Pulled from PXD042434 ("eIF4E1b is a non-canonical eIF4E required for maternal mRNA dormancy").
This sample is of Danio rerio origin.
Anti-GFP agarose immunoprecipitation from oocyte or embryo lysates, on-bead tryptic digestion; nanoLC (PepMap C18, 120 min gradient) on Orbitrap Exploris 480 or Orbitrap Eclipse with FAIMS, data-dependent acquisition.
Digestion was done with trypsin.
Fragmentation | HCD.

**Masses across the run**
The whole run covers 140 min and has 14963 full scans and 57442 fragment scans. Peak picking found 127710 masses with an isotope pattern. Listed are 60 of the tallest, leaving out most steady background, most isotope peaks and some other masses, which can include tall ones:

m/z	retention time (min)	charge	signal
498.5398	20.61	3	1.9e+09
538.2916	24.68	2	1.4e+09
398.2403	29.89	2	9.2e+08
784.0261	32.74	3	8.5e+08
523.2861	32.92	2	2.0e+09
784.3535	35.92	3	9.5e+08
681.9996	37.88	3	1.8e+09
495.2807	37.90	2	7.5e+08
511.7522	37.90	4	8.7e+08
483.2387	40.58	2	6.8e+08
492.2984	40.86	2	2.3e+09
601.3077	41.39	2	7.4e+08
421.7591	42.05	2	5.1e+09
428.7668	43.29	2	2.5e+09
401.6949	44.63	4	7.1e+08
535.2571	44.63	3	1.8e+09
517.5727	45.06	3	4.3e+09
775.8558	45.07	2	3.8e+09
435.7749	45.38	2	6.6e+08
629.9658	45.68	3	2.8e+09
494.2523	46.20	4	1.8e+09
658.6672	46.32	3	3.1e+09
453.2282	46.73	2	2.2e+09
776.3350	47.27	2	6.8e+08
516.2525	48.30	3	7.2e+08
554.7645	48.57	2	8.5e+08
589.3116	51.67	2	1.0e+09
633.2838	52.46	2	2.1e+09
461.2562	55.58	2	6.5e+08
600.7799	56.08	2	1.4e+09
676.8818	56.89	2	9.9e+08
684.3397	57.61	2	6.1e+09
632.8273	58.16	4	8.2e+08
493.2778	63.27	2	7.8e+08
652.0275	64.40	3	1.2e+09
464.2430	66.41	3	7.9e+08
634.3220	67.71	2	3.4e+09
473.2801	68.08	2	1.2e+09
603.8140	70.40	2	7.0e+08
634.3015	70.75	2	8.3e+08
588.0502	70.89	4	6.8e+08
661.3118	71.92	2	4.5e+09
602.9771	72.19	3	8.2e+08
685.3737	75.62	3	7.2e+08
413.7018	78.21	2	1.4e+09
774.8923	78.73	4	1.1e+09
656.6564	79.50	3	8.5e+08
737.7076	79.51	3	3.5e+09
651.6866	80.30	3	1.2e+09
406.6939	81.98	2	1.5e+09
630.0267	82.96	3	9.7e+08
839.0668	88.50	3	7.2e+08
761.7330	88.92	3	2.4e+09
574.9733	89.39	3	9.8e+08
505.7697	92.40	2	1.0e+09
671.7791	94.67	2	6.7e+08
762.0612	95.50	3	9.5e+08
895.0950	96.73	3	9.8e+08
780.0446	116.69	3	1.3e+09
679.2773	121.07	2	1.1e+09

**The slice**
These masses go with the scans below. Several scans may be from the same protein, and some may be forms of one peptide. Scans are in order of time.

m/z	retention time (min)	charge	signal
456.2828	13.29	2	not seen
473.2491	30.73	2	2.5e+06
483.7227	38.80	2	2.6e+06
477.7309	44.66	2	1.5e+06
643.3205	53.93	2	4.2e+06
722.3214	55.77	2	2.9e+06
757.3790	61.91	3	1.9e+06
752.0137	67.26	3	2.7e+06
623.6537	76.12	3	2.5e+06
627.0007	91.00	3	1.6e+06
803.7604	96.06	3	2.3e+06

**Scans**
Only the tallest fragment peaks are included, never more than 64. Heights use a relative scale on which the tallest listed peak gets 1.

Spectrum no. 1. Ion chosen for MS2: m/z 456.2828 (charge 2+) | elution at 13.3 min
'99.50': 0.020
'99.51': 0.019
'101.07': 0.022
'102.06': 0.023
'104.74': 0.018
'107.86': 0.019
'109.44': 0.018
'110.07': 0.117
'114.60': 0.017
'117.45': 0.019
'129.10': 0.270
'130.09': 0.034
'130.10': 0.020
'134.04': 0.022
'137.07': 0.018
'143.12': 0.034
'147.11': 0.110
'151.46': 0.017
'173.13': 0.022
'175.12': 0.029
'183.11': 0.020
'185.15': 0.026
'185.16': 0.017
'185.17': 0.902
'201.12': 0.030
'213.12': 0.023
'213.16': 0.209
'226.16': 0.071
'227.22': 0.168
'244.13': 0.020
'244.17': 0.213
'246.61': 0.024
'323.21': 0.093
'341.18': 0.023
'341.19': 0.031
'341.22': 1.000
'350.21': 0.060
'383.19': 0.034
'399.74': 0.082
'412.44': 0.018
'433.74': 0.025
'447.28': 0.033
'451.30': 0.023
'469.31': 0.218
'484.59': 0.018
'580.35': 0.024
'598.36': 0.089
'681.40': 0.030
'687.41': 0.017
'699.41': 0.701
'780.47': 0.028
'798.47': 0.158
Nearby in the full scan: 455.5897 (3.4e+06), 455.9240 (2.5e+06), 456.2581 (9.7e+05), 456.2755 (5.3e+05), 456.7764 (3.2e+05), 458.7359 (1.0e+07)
Fragment annotation:
- y1, 147.11
- y2, 244.17
- y3, 341.22
- y4, 469.31
- y5, 598.36
- y6, 699.41
- y6 2+, 350.21
- y7, 798.47
- y7 2+, 399.74
- b2, 213.16
- y1-H2O, 129.10
- y1-NH3, 130.09
- y2-H2O, 226.16
- y3-H2O, 323.21
- y4-H2O, 451.30
- y5-H2O, 580.35
- y6-H2O, 681.40
- y7-H2O, 780.47
- a2, 185.17
- p-H2O 2+, 447.28
- int VT-CO, 173.13
- int VT-H2O, 183.11
- int VT, 201.12
- immonium E, 102.06
Potential peptides:
- IVTEKPPK	very high, 99%
Source protein: A kinase (PRKA) anchor protein 12b (akap12b, A0A0R4IC31)

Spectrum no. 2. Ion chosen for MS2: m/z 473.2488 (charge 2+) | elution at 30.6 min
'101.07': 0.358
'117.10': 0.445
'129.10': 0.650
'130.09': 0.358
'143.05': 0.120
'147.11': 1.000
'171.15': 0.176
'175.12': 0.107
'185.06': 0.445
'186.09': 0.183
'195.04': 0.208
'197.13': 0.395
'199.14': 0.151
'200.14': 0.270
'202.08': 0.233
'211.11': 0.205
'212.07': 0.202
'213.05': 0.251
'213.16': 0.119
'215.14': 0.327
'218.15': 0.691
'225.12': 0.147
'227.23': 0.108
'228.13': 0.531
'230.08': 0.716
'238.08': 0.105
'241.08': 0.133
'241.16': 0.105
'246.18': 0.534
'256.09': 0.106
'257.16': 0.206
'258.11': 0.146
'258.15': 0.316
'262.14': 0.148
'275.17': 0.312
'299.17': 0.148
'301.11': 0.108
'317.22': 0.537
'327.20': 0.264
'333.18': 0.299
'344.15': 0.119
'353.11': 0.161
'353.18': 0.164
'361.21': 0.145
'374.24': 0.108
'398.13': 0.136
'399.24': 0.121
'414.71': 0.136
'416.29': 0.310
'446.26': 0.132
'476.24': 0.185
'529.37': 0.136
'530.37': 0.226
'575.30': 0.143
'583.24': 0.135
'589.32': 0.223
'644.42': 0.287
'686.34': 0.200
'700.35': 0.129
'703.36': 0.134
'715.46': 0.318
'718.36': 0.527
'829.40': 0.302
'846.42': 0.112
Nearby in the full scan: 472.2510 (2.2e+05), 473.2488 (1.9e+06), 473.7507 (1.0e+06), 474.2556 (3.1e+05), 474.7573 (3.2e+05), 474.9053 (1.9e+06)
Fragment annotation:
- y1, 147.11
- y2, 246.18
- y3, 361.21
- y4, 476.24
- y5, 589.32
- y6, 718.36
- y7, 846.42
- b2, 228.13
- y1-H2O, 129.10
- y1-NH3, 130.09
- y6-H2O, 700.35
- y7-NH3, 829.40
- y7-H2O 2+, 414.71
- b2-NH3, 211.11
- a2, 200.14
- int LDD, 344.15
- immonium Q, 101.07
Potential peptides:
- VQELDDVK	very high, 99%
Source protein: A kinase (PRKA) anchor protein 12b (akap12b, A0A0R4IC31)
Likely interfering peptide: DNANIVVAK, 2+, precursor 472.26. Ions: y2 218.15, b2 230.08, b3 301.11, y3 317.22, y4 416.29, y5 529.37

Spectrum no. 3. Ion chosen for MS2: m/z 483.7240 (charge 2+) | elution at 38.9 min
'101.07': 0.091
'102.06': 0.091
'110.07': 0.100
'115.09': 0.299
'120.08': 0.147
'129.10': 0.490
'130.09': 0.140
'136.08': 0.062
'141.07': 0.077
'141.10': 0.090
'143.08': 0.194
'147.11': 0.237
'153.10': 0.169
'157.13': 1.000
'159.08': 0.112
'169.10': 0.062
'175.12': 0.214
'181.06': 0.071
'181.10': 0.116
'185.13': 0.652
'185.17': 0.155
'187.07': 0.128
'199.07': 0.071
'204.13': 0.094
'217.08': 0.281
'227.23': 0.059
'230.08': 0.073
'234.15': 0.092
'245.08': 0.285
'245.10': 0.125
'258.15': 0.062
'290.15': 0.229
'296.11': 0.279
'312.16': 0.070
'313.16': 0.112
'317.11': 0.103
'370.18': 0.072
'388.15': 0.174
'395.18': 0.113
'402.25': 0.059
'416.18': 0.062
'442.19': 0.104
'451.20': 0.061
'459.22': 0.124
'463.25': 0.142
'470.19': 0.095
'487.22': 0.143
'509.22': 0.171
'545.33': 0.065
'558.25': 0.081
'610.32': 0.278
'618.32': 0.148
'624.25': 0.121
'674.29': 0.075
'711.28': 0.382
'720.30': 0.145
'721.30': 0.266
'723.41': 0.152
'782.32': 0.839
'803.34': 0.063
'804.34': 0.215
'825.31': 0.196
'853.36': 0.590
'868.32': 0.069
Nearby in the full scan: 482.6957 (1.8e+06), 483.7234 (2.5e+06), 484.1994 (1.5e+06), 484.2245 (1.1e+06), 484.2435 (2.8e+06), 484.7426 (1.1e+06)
Fragment annotation:
- y1, 147.11
- y2, 296.11
- y3, 395.18
- y4, 509.22
- y5, 624.25
- y6, 711.28
- y7, 782.32
- y8, 853.36
- b2, 185.13
- y1-H2O, 129.10
- y1-NH3, 130.09
- a2, 157.13
- int SDN, 317.11
- int ASDN, 388.15
- int SDNV, 416.18
Potential peptides:
- LAASDNVC[+45.9877]K	high, 90%
Source protein: A kinase (PRKA) anchor protein 12b (akap12b, A0A0R4IC31)

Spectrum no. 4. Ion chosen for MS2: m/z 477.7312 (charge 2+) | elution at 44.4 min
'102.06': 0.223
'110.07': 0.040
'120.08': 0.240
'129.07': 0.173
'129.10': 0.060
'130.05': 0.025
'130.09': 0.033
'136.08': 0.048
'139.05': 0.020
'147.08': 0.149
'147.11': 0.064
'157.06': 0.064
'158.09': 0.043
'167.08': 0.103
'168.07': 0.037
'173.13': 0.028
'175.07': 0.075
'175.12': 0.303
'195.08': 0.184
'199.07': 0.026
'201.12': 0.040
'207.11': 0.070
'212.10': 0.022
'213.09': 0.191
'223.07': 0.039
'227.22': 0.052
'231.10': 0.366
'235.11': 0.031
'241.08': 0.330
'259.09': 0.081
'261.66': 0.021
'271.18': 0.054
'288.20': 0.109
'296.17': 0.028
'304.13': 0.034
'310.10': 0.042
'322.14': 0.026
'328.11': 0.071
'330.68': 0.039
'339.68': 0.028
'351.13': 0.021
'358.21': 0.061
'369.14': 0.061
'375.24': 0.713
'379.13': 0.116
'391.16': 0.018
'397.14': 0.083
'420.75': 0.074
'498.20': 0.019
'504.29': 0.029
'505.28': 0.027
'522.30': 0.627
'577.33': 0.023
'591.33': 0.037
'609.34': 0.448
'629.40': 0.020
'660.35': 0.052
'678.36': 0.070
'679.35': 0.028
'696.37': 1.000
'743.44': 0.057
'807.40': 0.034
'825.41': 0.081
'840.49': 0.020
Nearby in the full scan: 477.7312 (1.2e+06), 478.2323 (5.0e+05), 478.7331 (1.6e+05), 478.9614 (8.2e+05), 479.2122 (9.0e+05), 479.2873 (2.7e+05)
Fragment annotation:
- y1, 175.12
- y2, 288.20
- y3, 375.24
- y4, 522.30
- y4 2+, 261.66
- y5, 609.34
- y6, 696.37
- y7, 825.41
- b2, 259.09
- y1-NH3, 158.09
- y2-NH3, 271.18
- y3-NH3, 358.21
- y4-H2O, 504.29
- y4-NH3, 505.28
- y5-H2O, 591.33
- y5-H2O 2+, 296.17
- y6-H2O, 678.36
- y6-H2O 2+, 339.68
- y7-H2O, 807.40
- b2-H2O, 241.08
- b3-H2O, 328.11
- a1, 102.06
- a2, 231.10
- int SS-CO, 147.08
- int SS-H2O, 157.06
- int SL-CO, 173.13
- int SS, 175.07
- int SL, 201.12
- int SF-CO, 207.11
- int SF, 235.11
- int SSF-H2O, 304.13
- int SSF, 322.14
- immonium F, 120.08
Potential peptides:
- EESSFSLR	very high, 99%
Source protein: A kinase (PRKA) anchor protein 12b (akap12b, A0A0R4IC31)

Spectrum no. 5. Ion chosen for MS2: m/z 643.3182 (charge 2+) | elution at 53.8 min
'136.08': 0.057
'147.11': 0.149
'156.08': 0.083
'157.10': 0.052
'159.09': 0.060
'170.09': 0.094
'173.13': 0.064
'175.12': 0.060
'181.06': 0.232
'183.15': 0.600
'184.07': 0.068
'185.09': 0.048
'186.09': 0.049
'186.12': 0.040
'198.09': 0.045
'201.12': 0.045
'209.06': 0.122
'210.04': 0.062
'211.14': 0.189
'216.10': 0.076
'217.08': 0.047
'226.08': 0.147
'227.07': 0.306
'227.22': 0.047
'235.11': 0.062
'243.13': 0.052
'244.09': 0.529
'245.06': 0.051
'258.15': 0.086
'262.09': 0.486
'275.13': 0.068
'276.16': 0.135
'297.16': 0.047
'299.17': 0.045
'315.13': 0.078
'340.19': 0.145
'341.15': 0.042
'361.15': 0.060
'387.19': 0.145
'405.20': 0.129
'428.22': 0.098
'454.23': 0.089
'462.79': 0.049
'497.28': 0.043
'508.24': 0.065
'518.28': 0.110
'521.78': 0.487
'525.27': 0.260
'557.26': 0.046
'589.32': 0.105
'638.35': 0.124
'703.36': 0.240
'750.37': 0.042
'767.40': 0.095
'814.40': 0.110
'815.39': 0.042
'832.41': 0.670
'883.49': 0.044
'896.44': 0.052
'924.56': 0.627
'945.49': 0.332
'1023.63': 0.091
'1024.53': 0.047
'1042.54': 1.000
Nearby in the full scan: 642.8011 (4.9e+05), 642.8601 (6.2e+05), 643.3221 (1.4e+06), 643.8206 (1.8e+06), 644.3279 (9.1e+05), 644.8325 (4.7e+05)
Fragment annotation:
- y1, 147.11
- y2, 276.16
- y3, 405.20
- y4, 518.28
- y5, 589.32
- y6, 703.36
- y7, 832.41
- y8, 945.49
- y9, 1042.54
- y9 2+, 521.78
- b2, 244.09
- b3, 341.15
- b4, 454.23
- y2-H2O, 258.15
- y3-H2O, 387.19
- y7-H2O, 814.40
- y7-NH3, 815.39
- y9-H2O, 1024.53
- b2-H2O, 226.08
- b2-NH3, 227.07
- a2, 216.10
- int PI-CO, 183.15
- int NA, 186.09
- int PI, 211.14
- int IE, 243.13
- int NAI, 299.17
- int ENA, 315.13
- int PIE, 340.19
- int IENA, 428.22
- int PIENA, 525.27
- int PIENAI, 638.35
Potential peptides:
- DQPIENAIEEK	very high, 99%
Source protein: A kinase (PRKA) anchor protein 12b (akap12b, A0A0R4IC31)

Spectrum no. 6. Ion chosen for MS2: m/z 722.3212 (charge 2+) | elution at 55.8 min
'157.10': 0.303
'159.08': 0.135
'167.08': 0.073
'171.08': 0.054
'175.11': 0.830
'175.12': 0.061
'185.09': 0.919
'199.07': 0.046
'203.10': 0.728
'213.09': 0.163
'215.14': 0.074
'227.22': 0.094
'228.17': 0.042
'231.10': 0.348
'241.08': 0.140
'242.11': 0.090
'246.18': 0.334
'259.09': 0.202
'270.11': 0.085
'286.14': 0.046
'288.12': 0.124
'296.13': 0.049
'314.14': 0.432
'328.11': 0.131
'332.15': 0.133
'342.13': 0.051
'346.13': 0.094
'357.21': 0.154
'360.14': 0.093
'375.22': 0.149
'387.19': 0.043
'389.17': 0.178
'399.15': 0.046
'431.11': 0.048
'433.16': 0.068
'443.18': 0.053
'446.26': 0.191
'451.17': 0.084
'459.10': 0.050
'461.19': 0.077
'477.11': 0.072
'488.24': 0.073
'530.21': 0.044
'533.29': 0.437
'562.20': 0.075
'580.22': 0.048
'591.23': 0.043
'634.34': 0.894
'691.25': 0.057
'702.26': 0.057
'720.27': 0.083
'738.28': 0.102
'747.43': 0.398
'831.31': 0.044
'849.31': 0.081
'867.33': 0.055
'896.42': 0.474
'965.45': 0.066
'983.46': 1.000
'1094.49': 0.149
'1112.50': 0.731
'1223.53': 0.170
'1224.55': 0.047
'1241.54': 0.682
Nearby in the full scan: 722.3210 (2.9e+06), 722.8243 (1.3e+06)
Fragment annotation:
- y2, 246.18
- y3, 375.22
- y4, 446.26
- y5, 533.29
- y6, 634.34
- y7, 747.43
- y8, 896.42
- y9, 983.46
- y10, 1112.50
- y11, 1241.54
- b2, 203.10
- b3, 332.15
- b4, 461.19
- y2-H2O, 228.17
- y3-H2O, 357.21
- y9-H2O, 965.45
- y10-H2O, 1094.49
- y11-H2O, 1223.53
- b2-H2O, 185.09
- b3-H2O, 314.14
- b4-H2O, 443.18
- b5-H2O, 530.21
- a2, 175.11
- int SA, 159.08
- int TE-H2O, 213.09
- int IT, 215.14
- int TE, 231.10
- int EE-H2O, 241.08
- int EE, 259.09
- int SAE-H2O, 270.11
- int SAE, 288.12
- int EES-H2O, 328.11
- int TEE-H2O, 342.13
- int EES, 346.13
- int TEE, 360.14
- int SAEV, 387.19
- int TSAE, 389.17
- int SC[+45.9877]IT, 451.17
Potential peptides:
- TTEESC[+45.9877]ITSAEVK	high, 90%
Source protein: A kinase (PRKA) anchor protein 12b (akap12b, A0A0R4IC31)

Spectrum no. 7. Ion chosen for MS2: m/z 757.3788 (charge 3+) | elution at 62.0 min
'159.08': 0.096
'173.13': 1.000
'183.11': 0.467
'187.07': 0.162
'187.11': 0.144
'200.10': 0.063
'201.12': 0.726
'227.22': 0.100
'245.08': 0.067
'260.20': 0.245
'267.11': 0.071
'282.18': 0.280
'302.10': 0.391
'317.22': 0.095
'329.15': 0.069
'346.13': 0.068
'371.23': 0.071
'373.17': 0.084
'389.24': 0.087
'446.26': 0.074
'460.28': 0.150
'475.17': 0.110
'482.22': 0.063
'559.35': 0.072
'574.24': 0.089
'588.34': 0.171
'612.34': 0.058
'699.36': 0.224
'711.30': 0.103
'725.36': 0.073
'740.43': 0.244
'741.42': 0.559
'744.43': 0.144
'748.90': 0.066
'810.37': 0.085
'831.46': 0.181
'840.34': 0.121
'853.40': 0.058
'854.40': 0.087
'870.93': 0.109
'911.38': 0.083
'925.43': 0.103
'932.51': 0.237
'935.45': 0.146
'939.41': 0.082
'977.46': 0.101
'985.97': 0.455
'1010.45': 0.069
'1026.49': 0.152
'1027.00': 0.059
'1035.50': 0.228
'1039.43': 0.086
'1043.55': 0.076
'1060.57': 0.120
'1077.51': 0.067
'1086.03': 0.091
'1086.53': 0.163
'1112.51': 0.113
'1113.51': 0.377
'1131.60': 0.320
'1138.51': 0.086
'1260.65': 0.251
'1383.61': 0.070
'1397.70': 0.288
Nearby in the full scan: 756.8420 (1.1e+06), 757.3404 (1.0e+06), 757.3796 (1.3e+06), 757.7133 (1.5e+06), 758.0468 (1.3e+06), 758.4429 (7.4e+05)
Fragment annotation:
- y2, 260.20
- y3, 389.24
- y4, 460.28
- y5, 588.34
- y7, 744.43
- y8, 831.46
- y9, 932.51
- y10, 1060.57
- y11, 1131.60
- y12, 1260.65
- y13, 1397.70
- y13 2+, 699.36
- y14 2+, 748.90
- y16 2+, 870.93
- y17 2+, 935.45
- y18 2+, 985.97
- y19 2+, 1035.50
- y20 2+, 1086.03
- b2, 201.12
- y3-H2O, 371.23
- y10-NH3, 1043.55
- y18-NH3 2+, 977.46
- y19-NH3 2+, 1027.00
- y20-NH3 2+, 1077.51
- b2-H2O, 183.11
- b3-H2O, 282.18
- a2, 173.13
- int AQ, 200.10
- int ED, 245.08
- int HE, 267.11
- int EAQ, 329.15
- int TED, 346.13
- int TEDE, 475.17
- y20 2+ isotope, 1086.53
Potential peptides:
- VTVTEDEVHEAQTSGVQAELK	very high, 99%
Source protein: A kinase (PRKA) anchor protein 12b (akap12b, A0A0R4IC31)

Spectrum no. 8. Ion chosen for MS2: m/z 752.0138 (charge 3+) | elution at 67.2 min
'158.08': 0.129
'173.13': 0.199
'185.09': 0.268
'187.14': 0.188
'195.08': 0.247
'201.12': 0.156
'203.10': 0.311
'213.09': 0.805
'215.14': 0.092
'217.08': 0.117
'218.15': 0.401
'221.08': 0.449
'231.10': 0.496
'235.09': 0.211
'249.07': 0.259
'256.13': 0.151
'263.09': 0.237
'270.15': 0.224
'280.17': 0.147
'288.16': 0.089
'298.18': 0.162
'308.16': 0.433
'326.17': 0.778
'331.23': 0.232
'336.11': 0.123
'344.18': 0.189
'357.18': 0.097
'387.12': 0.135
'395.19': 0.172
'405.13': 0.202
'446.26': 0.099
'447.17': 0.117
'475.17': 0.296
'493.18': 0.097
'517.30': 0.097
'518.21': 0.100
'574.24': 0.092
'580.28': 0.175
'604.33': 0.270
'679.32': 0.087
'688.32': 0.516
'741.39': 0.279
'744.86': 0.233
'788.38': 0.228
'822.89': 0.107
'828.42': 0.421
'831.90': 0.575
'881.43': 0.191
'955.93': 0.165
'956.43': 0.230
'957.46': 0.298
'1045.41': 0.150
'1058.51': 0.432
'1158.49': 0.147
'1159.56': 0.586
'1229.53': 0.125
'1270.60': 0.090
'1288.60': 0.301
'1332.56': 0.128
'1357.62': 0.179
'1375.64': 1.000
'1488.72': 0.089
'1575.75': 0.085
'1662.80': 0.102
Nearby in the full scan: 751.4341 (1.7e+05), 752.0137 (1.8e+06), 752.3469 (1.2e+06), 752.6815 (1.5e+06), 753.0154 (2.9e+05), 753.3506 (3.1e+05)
Fragment annotation:
- y2, 218.15
- y3, 331.23
- y4, 446.26
- y5, 517.30
- y6, 604.33
- y7, 741.39
- y8, 828.42
- y9, 957.46
- y10, 1058.51
- y11, 1159.56
- y11 2+, 580.28
- y12, 1288.60
- y13, 1375.64
- y13 2+, 688.32
- y14, 1488.72
- y14 2+, 744.86
- y15, 1575.75
- y15 2+, 788.38
- y16, 1662.80
- y16 2+, 831.90
- y17 2+, 881.43
- y18 2+, 955.93
- b2, 231.10
- b3, 344.18
- b4, 493.18
- y2-NH3, 201.12
- y12-H2O, 1270.60
- y13-H2O, 1357.62
- y13-H2O 2+, 679.32
- y16-H2O 2+, 822.89
- b2-H2O, 213.09
- b3-H2O, 326.17
- b4-H2O, 475.17
- b5-H2O, 574.24
- a2, 203.10
- int TI-CO, 187.14
- int TI, 215.14
- int SE, 217.08
- int C[+45.9877]V-CO, 221.08
- int IC[+45.9877]-CO, 235.09
- int C[+45.9877]V, 249.07
- int IC[+45.9877], 263.09
- int SSI-H2O, 270.15
- int SSI, 288.16
- int C[+45.9877]VS, 336.11
- y18 2+ isotope, 956.43
Potential peptides:
- ETIC[+45.9877]VSSISETTESHSADIAK	high, 90%
Source protein: A kinase (PRKA) anchor protein 12b (akap12b, A0A0R4IC31)

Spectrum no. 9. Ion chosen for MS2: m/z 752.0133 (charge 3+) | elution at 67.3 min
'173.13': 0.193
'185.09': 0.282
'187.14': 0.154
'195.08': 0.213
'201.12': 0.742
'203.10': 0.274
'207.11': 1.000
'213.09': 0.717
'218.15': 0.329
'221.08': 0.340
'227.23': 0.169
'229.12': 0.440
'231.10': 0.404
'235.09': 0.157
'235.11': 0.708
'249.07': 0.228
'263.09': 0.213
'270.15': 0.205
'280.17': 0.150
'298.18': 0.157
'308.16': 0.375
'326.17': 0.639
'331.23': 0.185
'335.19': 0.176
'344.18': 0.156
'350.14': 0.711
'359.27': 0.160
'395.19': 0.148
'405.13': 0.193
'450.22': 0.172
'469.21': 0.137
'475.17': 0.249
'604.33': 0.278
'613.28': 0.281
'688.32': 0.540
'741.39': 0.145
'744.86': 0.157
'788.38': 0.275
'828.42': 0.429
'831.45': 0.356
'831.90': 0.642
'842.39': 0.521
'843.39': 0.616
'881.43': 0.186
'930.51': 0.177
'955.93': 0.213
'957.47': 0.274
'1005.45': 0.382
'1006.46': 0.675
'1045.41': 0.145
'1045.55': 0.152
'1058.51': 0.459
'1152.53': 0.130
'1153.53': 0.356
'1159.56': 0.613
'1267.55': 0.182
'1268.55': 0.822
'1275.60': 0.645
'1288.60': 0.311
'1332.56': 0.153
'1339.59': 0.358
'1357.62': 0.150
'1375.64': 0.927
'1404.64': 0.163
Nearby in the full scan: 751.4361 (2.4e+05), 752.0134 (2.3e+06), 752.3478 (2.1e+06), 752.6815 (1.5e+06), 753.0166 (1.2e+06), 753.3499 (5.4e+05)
The same precursor as scan 8 and at about the same time. The peaks in common include scan 8's y12, y13, y13 2+, y14 2+, y15 2+, y16 2+, y17 2+ and y18 2+.
Fragment annotation:
- y2, 218.15
- y3, 331.23
- y6, 604.33
- y7, 741.39
- y8, 828.42
- y9, 957.47
- y10, 1058.51
- y11, 1159.56
- y12, 1288.60
- y13, 1375.64
- y13 2+, 688.32
- y14 2+, 744.86
- y15 2+, 788.38
- y16 2+, 831.90
- y17 2+, 881.43
- y18 2+, 955.93
- b2, 231.10
- b3, 344.18
- y2-NH3, 201.12
- y13-H2O, 1357.62
- b2-H2O, 213.09
- b3-H2O, 326.17
- b4-H2O, 475.17
- a2, 203.10
- int C[+45.9877]V-CO, 221.08
- int DI, 229.12
- int IC[+45.9877]-CO, 235.09
- int C[+45.9877]V, 249.07
- int IC[+45.9877], 263.09
Potential peptides:
- ETIC[+45.9877]VSSISETTESHSADIAK	high, 90%
Source protein: A kinase (PRKA) anchor protein 12b (akap12b, A0A0R4IC31)

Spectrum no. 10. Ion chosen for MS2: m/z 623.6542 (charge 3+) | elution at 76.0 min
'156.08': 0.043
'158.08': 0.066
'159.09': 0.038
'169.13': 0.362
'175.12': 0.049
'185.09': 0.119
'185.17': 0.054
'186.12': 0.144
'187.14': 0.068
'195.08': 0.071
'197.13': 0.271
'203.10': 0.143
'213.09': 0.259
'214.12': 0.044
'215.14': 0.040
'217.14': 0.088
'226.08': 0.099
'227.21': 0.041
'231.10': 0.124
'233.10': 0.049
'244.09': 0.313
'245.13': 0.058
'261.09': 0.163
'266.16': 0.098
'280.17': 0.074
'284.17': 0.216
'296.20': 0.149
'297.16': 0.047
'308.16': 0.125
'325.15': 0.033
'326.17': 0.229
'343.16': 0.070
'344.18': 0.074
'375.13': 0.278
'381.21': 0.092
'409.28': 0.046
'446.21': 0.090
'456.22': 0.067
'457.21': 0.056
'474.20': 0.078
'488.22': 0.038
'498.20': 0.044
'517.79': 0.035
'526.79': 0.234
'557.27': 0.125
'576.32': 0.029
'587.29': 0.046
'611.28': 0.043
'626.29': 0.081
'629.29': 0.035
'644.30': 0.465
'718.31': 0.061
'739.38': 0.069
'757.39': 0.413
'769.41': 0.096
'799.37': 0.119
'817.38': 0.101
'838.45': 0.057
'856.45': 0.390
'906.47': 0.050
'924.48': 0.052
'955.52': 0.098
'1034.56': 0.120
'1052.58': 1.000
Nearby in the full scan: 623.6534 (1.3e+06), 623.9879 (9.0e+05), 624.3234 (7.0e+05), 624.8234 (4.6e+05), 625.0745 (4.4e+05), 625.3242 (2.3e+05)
Fragment annotation:
- y2, 284.17
- y4, 456.22
- y5, 557.27
- y6, 644.30
- y7, 757.39
- y8, 856.45
- y9, 955.52
- y10, 1052.58
- y10 2+, 526.79
- y11 2+, 576.32
- b2, 231.10
- b3, 344.18
- b6, 718.31
- b7, 817.38
- y2-H2O, 266.16
- y6-H2O, 626.29
- y7-H2O, 739.38
- y8-H2O, 838.45
- y10-H2O, 1034.56
- y10-H2O 2+, 517.79
- b2-H2O, 213.09
- b3-H2O, 326.17
- b4-H2O, 457.21
- b7-H2O, 799.37
- a2, 203.10
- int VP-CO, 169.13
- int NV-CO, 186.12
- int TL-CO, 187.14
- int VP, 197.13
- int NV, 214.12
- int TL, 215.14
- int LM-CO, 217.14
- int EN-H2O, 226.08
- int ME-CO, 233.10
- int EN, 244.09
- int LM, 245.13
- int ME, 261.09
- int VPV, 296.20
- int ENV-H2O, 325.15
- int ENV, 343.16
- int MEN, 375.13
- int PVVL, 409.28
- int MENV, 474.20
- int LMEN, 488.22
Potential peptides:
- ETLMENVPVVLSTGDHK	very high, 99%
Source protein: A kinase (PRKA) anchor protein 12b (akap12b, A0A0R4IC31)

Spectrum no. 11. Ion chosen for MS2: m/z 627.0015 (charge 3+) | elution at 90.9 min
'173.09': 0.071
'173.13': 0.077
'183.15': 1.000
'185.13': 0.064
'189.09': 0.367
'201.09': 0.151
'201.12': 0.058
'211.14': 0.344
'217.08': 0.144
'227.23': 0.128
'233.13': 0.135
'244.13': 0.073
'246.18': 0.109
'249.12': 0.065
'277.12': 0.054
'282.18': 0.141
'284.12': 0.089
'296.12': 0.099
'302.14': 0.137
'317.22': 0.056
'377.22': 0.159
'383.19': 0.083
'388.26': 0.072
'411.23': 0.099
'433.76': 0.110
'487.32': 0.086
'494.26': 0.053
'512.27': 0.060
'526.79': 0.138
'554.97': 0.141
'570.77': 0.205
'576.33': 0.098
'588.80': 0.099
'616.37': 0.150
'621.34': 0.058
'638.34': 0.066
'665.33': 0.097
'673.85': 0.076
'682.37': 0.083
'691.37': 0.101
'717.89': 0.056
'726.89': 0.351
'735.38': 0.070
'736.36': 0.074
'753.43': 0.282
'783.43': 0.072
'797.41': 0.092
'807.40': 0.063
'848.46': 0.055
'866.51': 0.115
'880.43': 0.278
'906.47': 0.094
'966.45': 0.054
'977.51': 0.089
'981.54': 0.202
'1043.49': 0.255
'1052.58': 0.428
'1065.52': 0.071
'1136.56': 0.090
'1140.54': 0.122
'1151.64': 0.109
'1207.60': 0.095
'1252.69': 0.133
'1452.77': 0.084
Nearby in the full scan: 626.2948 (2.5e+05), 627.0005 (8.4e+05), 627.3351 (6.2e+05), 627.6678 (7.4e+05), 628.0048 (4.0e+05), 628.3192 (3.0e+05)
Fragment annotation:
- y2, 246.18
- y3, 317.22
- y4, 388.26
- y5, 487.32
- y6, 616.37
- y7, 753.43
- y7 2+, 377.22
- y8, 866.51
- y8 2+, 433.76
- y9, 981.54
- y10, 1052.58
- y10 2+, 526.79
- y11, 1151.64
- y11 2+, 576.33
- y12, 1252.69
- y13 2+, 691.37
- y14, 1452.77
- y14 2+, 726.89
- y15 2+, 783.43
- y16 3+, 554.97
- b2, 217.08
- y13-H2O 2+, 682.37
- y14-H2O 2+, 717.89
- b3-H2O, 296.12
- a2, 189.09
- int AE-CO, 173.09
- int TV-CO, 173.13
- int PI-CO, 183.15
- int IA, 185.13
- int AE, 201.09
- int TV, 201.12
- int PI, 211.14
- int PIA, 282.18
- int AET-H2O, 284.12
- int AET, 302.14
- int PIAE, 411.23
- int PIAET, 512.27
Potential peptides:
- DTPIAETVADIHEVAAVK	very high, 99%
Source protein: A kinase (PRKA) anchor protein 12b (akap12b, A0A0R4IC31)

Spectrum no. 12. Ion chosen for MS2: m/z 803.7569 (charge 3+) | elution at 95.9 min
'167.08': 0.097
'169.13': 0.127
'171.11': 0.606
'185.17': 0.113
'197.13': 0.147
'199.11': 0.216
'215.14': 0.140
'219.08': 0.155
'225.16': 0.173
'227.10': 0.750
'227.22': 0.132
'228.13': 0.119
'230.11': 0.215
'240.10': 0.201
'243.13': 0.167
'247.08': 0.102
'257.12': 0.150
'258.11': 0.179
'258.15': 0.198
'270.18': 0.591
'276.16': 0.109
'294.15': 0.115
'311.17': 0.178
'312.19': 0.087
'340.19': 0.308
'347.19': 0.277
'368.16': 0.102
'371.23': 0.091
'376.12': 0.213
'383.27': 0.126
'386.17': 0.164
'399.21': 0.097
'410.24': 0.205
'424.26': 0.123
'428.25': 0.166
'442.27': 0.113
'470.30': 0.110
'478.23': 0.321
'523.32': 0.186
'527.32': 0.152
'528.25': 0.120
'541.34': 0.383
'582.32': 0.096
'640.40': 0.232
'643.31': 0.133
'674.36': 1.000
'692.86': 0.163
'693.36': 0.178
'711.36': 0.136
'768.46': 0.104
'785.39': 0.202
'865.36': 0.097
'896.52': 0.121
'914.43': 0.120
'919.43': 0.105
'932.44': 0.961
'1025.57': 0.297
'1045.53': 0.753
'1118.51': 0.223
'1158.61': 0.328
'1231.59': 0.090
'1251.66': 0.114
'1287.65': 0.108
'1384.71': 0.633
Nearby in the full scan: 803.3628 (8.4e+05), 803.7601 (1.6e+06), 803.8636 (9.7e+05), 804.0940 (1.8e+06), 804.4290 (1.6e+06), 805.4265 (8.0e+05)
Fragment annotation:
- y2, 276.16
- y3, 347.19
- y4, 478.23
- y6, 674.36
- y8, 932.44
- y9, 1045.53
- y10, 1158.61
- y11, 1287.65
- y12, 1384.71
- y12 2+, 692.86
- b2, 171.11
- b3, 270.18
- b4, 383.27
- b5, 470.30
- b6, 541.34
- b7, 640.40
- b8, 768.46
- b9, 896.52
- b10, 1025.57
- b12, 1251.66
- y2-H2O, 258.15
- y7-H2O, 785.39
- y8-H2O, 914.43
- b6-H2O, 523.32
- int PV-CO, 169.13
- int PV, 197.13
- int EP-CO, 199.11
- int EI-CO, 215.14
- int EP, 227.10
- int VQ, 228.13
- int QE-CO, 230.11
- int QE-H2O, 240.10
- int EI, 243.13
- int QQ, 257.12
- int QE, 258.11
- int PEI, 340.19
- int QQE-H2O, 368.16
- int AVIS, 371.23
- int QQE, 386.17
- int PVMA, 399.21
- int PVMAE, 528.25
- int PEILE, 582.32
- int PEILEE, 711.36
- y12 2+ isotope, 693.36
Potential peptides:
- VAVISAVQQEPEILEEPVMAEK	very high, 99%
Source protein: A kinase (PRKA) anchor protein 12b (akap12b, A0A0R4IC31)

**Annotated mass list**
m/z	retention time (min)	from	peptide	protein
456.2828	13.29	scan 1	IVTEKPPK	akap12b
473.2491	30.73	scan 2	VQELDDVK	akap12b
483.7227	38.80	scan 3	LAASDNVC[+45.9877]K	akap12b
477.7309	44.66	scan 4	EESSFSLR	akap12b
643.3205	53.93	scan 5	DQPIENAIEEK	akap12b
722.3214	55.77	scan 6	TTEESC[+45.9877]ITSAEVK	akap12b
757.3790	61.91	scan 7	VTVTEDEVHEAQTSGVQAELK	akap12b
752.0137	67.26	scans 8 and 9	ETIC[+45.9877]VSSISETTESHSADIAK	akap12b
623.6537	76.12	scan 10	ETLMENVPVVLSTGDHK	akap12b
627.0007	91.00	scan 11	DTPIAETVADIHEVAAVK	akap12b
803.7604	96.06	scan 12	VAVISAVQQEPEILEEPVMAEK	akap12b

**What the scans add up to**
- Scans 1, 2, 3, 4, 5, 6, 7, 8, 9, 10, 11 and 12: 11 peptides of A kinase (PRKA) anchor protein 12b (akap12b, A0A0R4IC31). These scans cover residues 738-745, 1019-1050, 1058-1097, 1133-1140, 1196-1233, 1322-1334, 1352-1360 and 1367-1374 of its 1596 residues.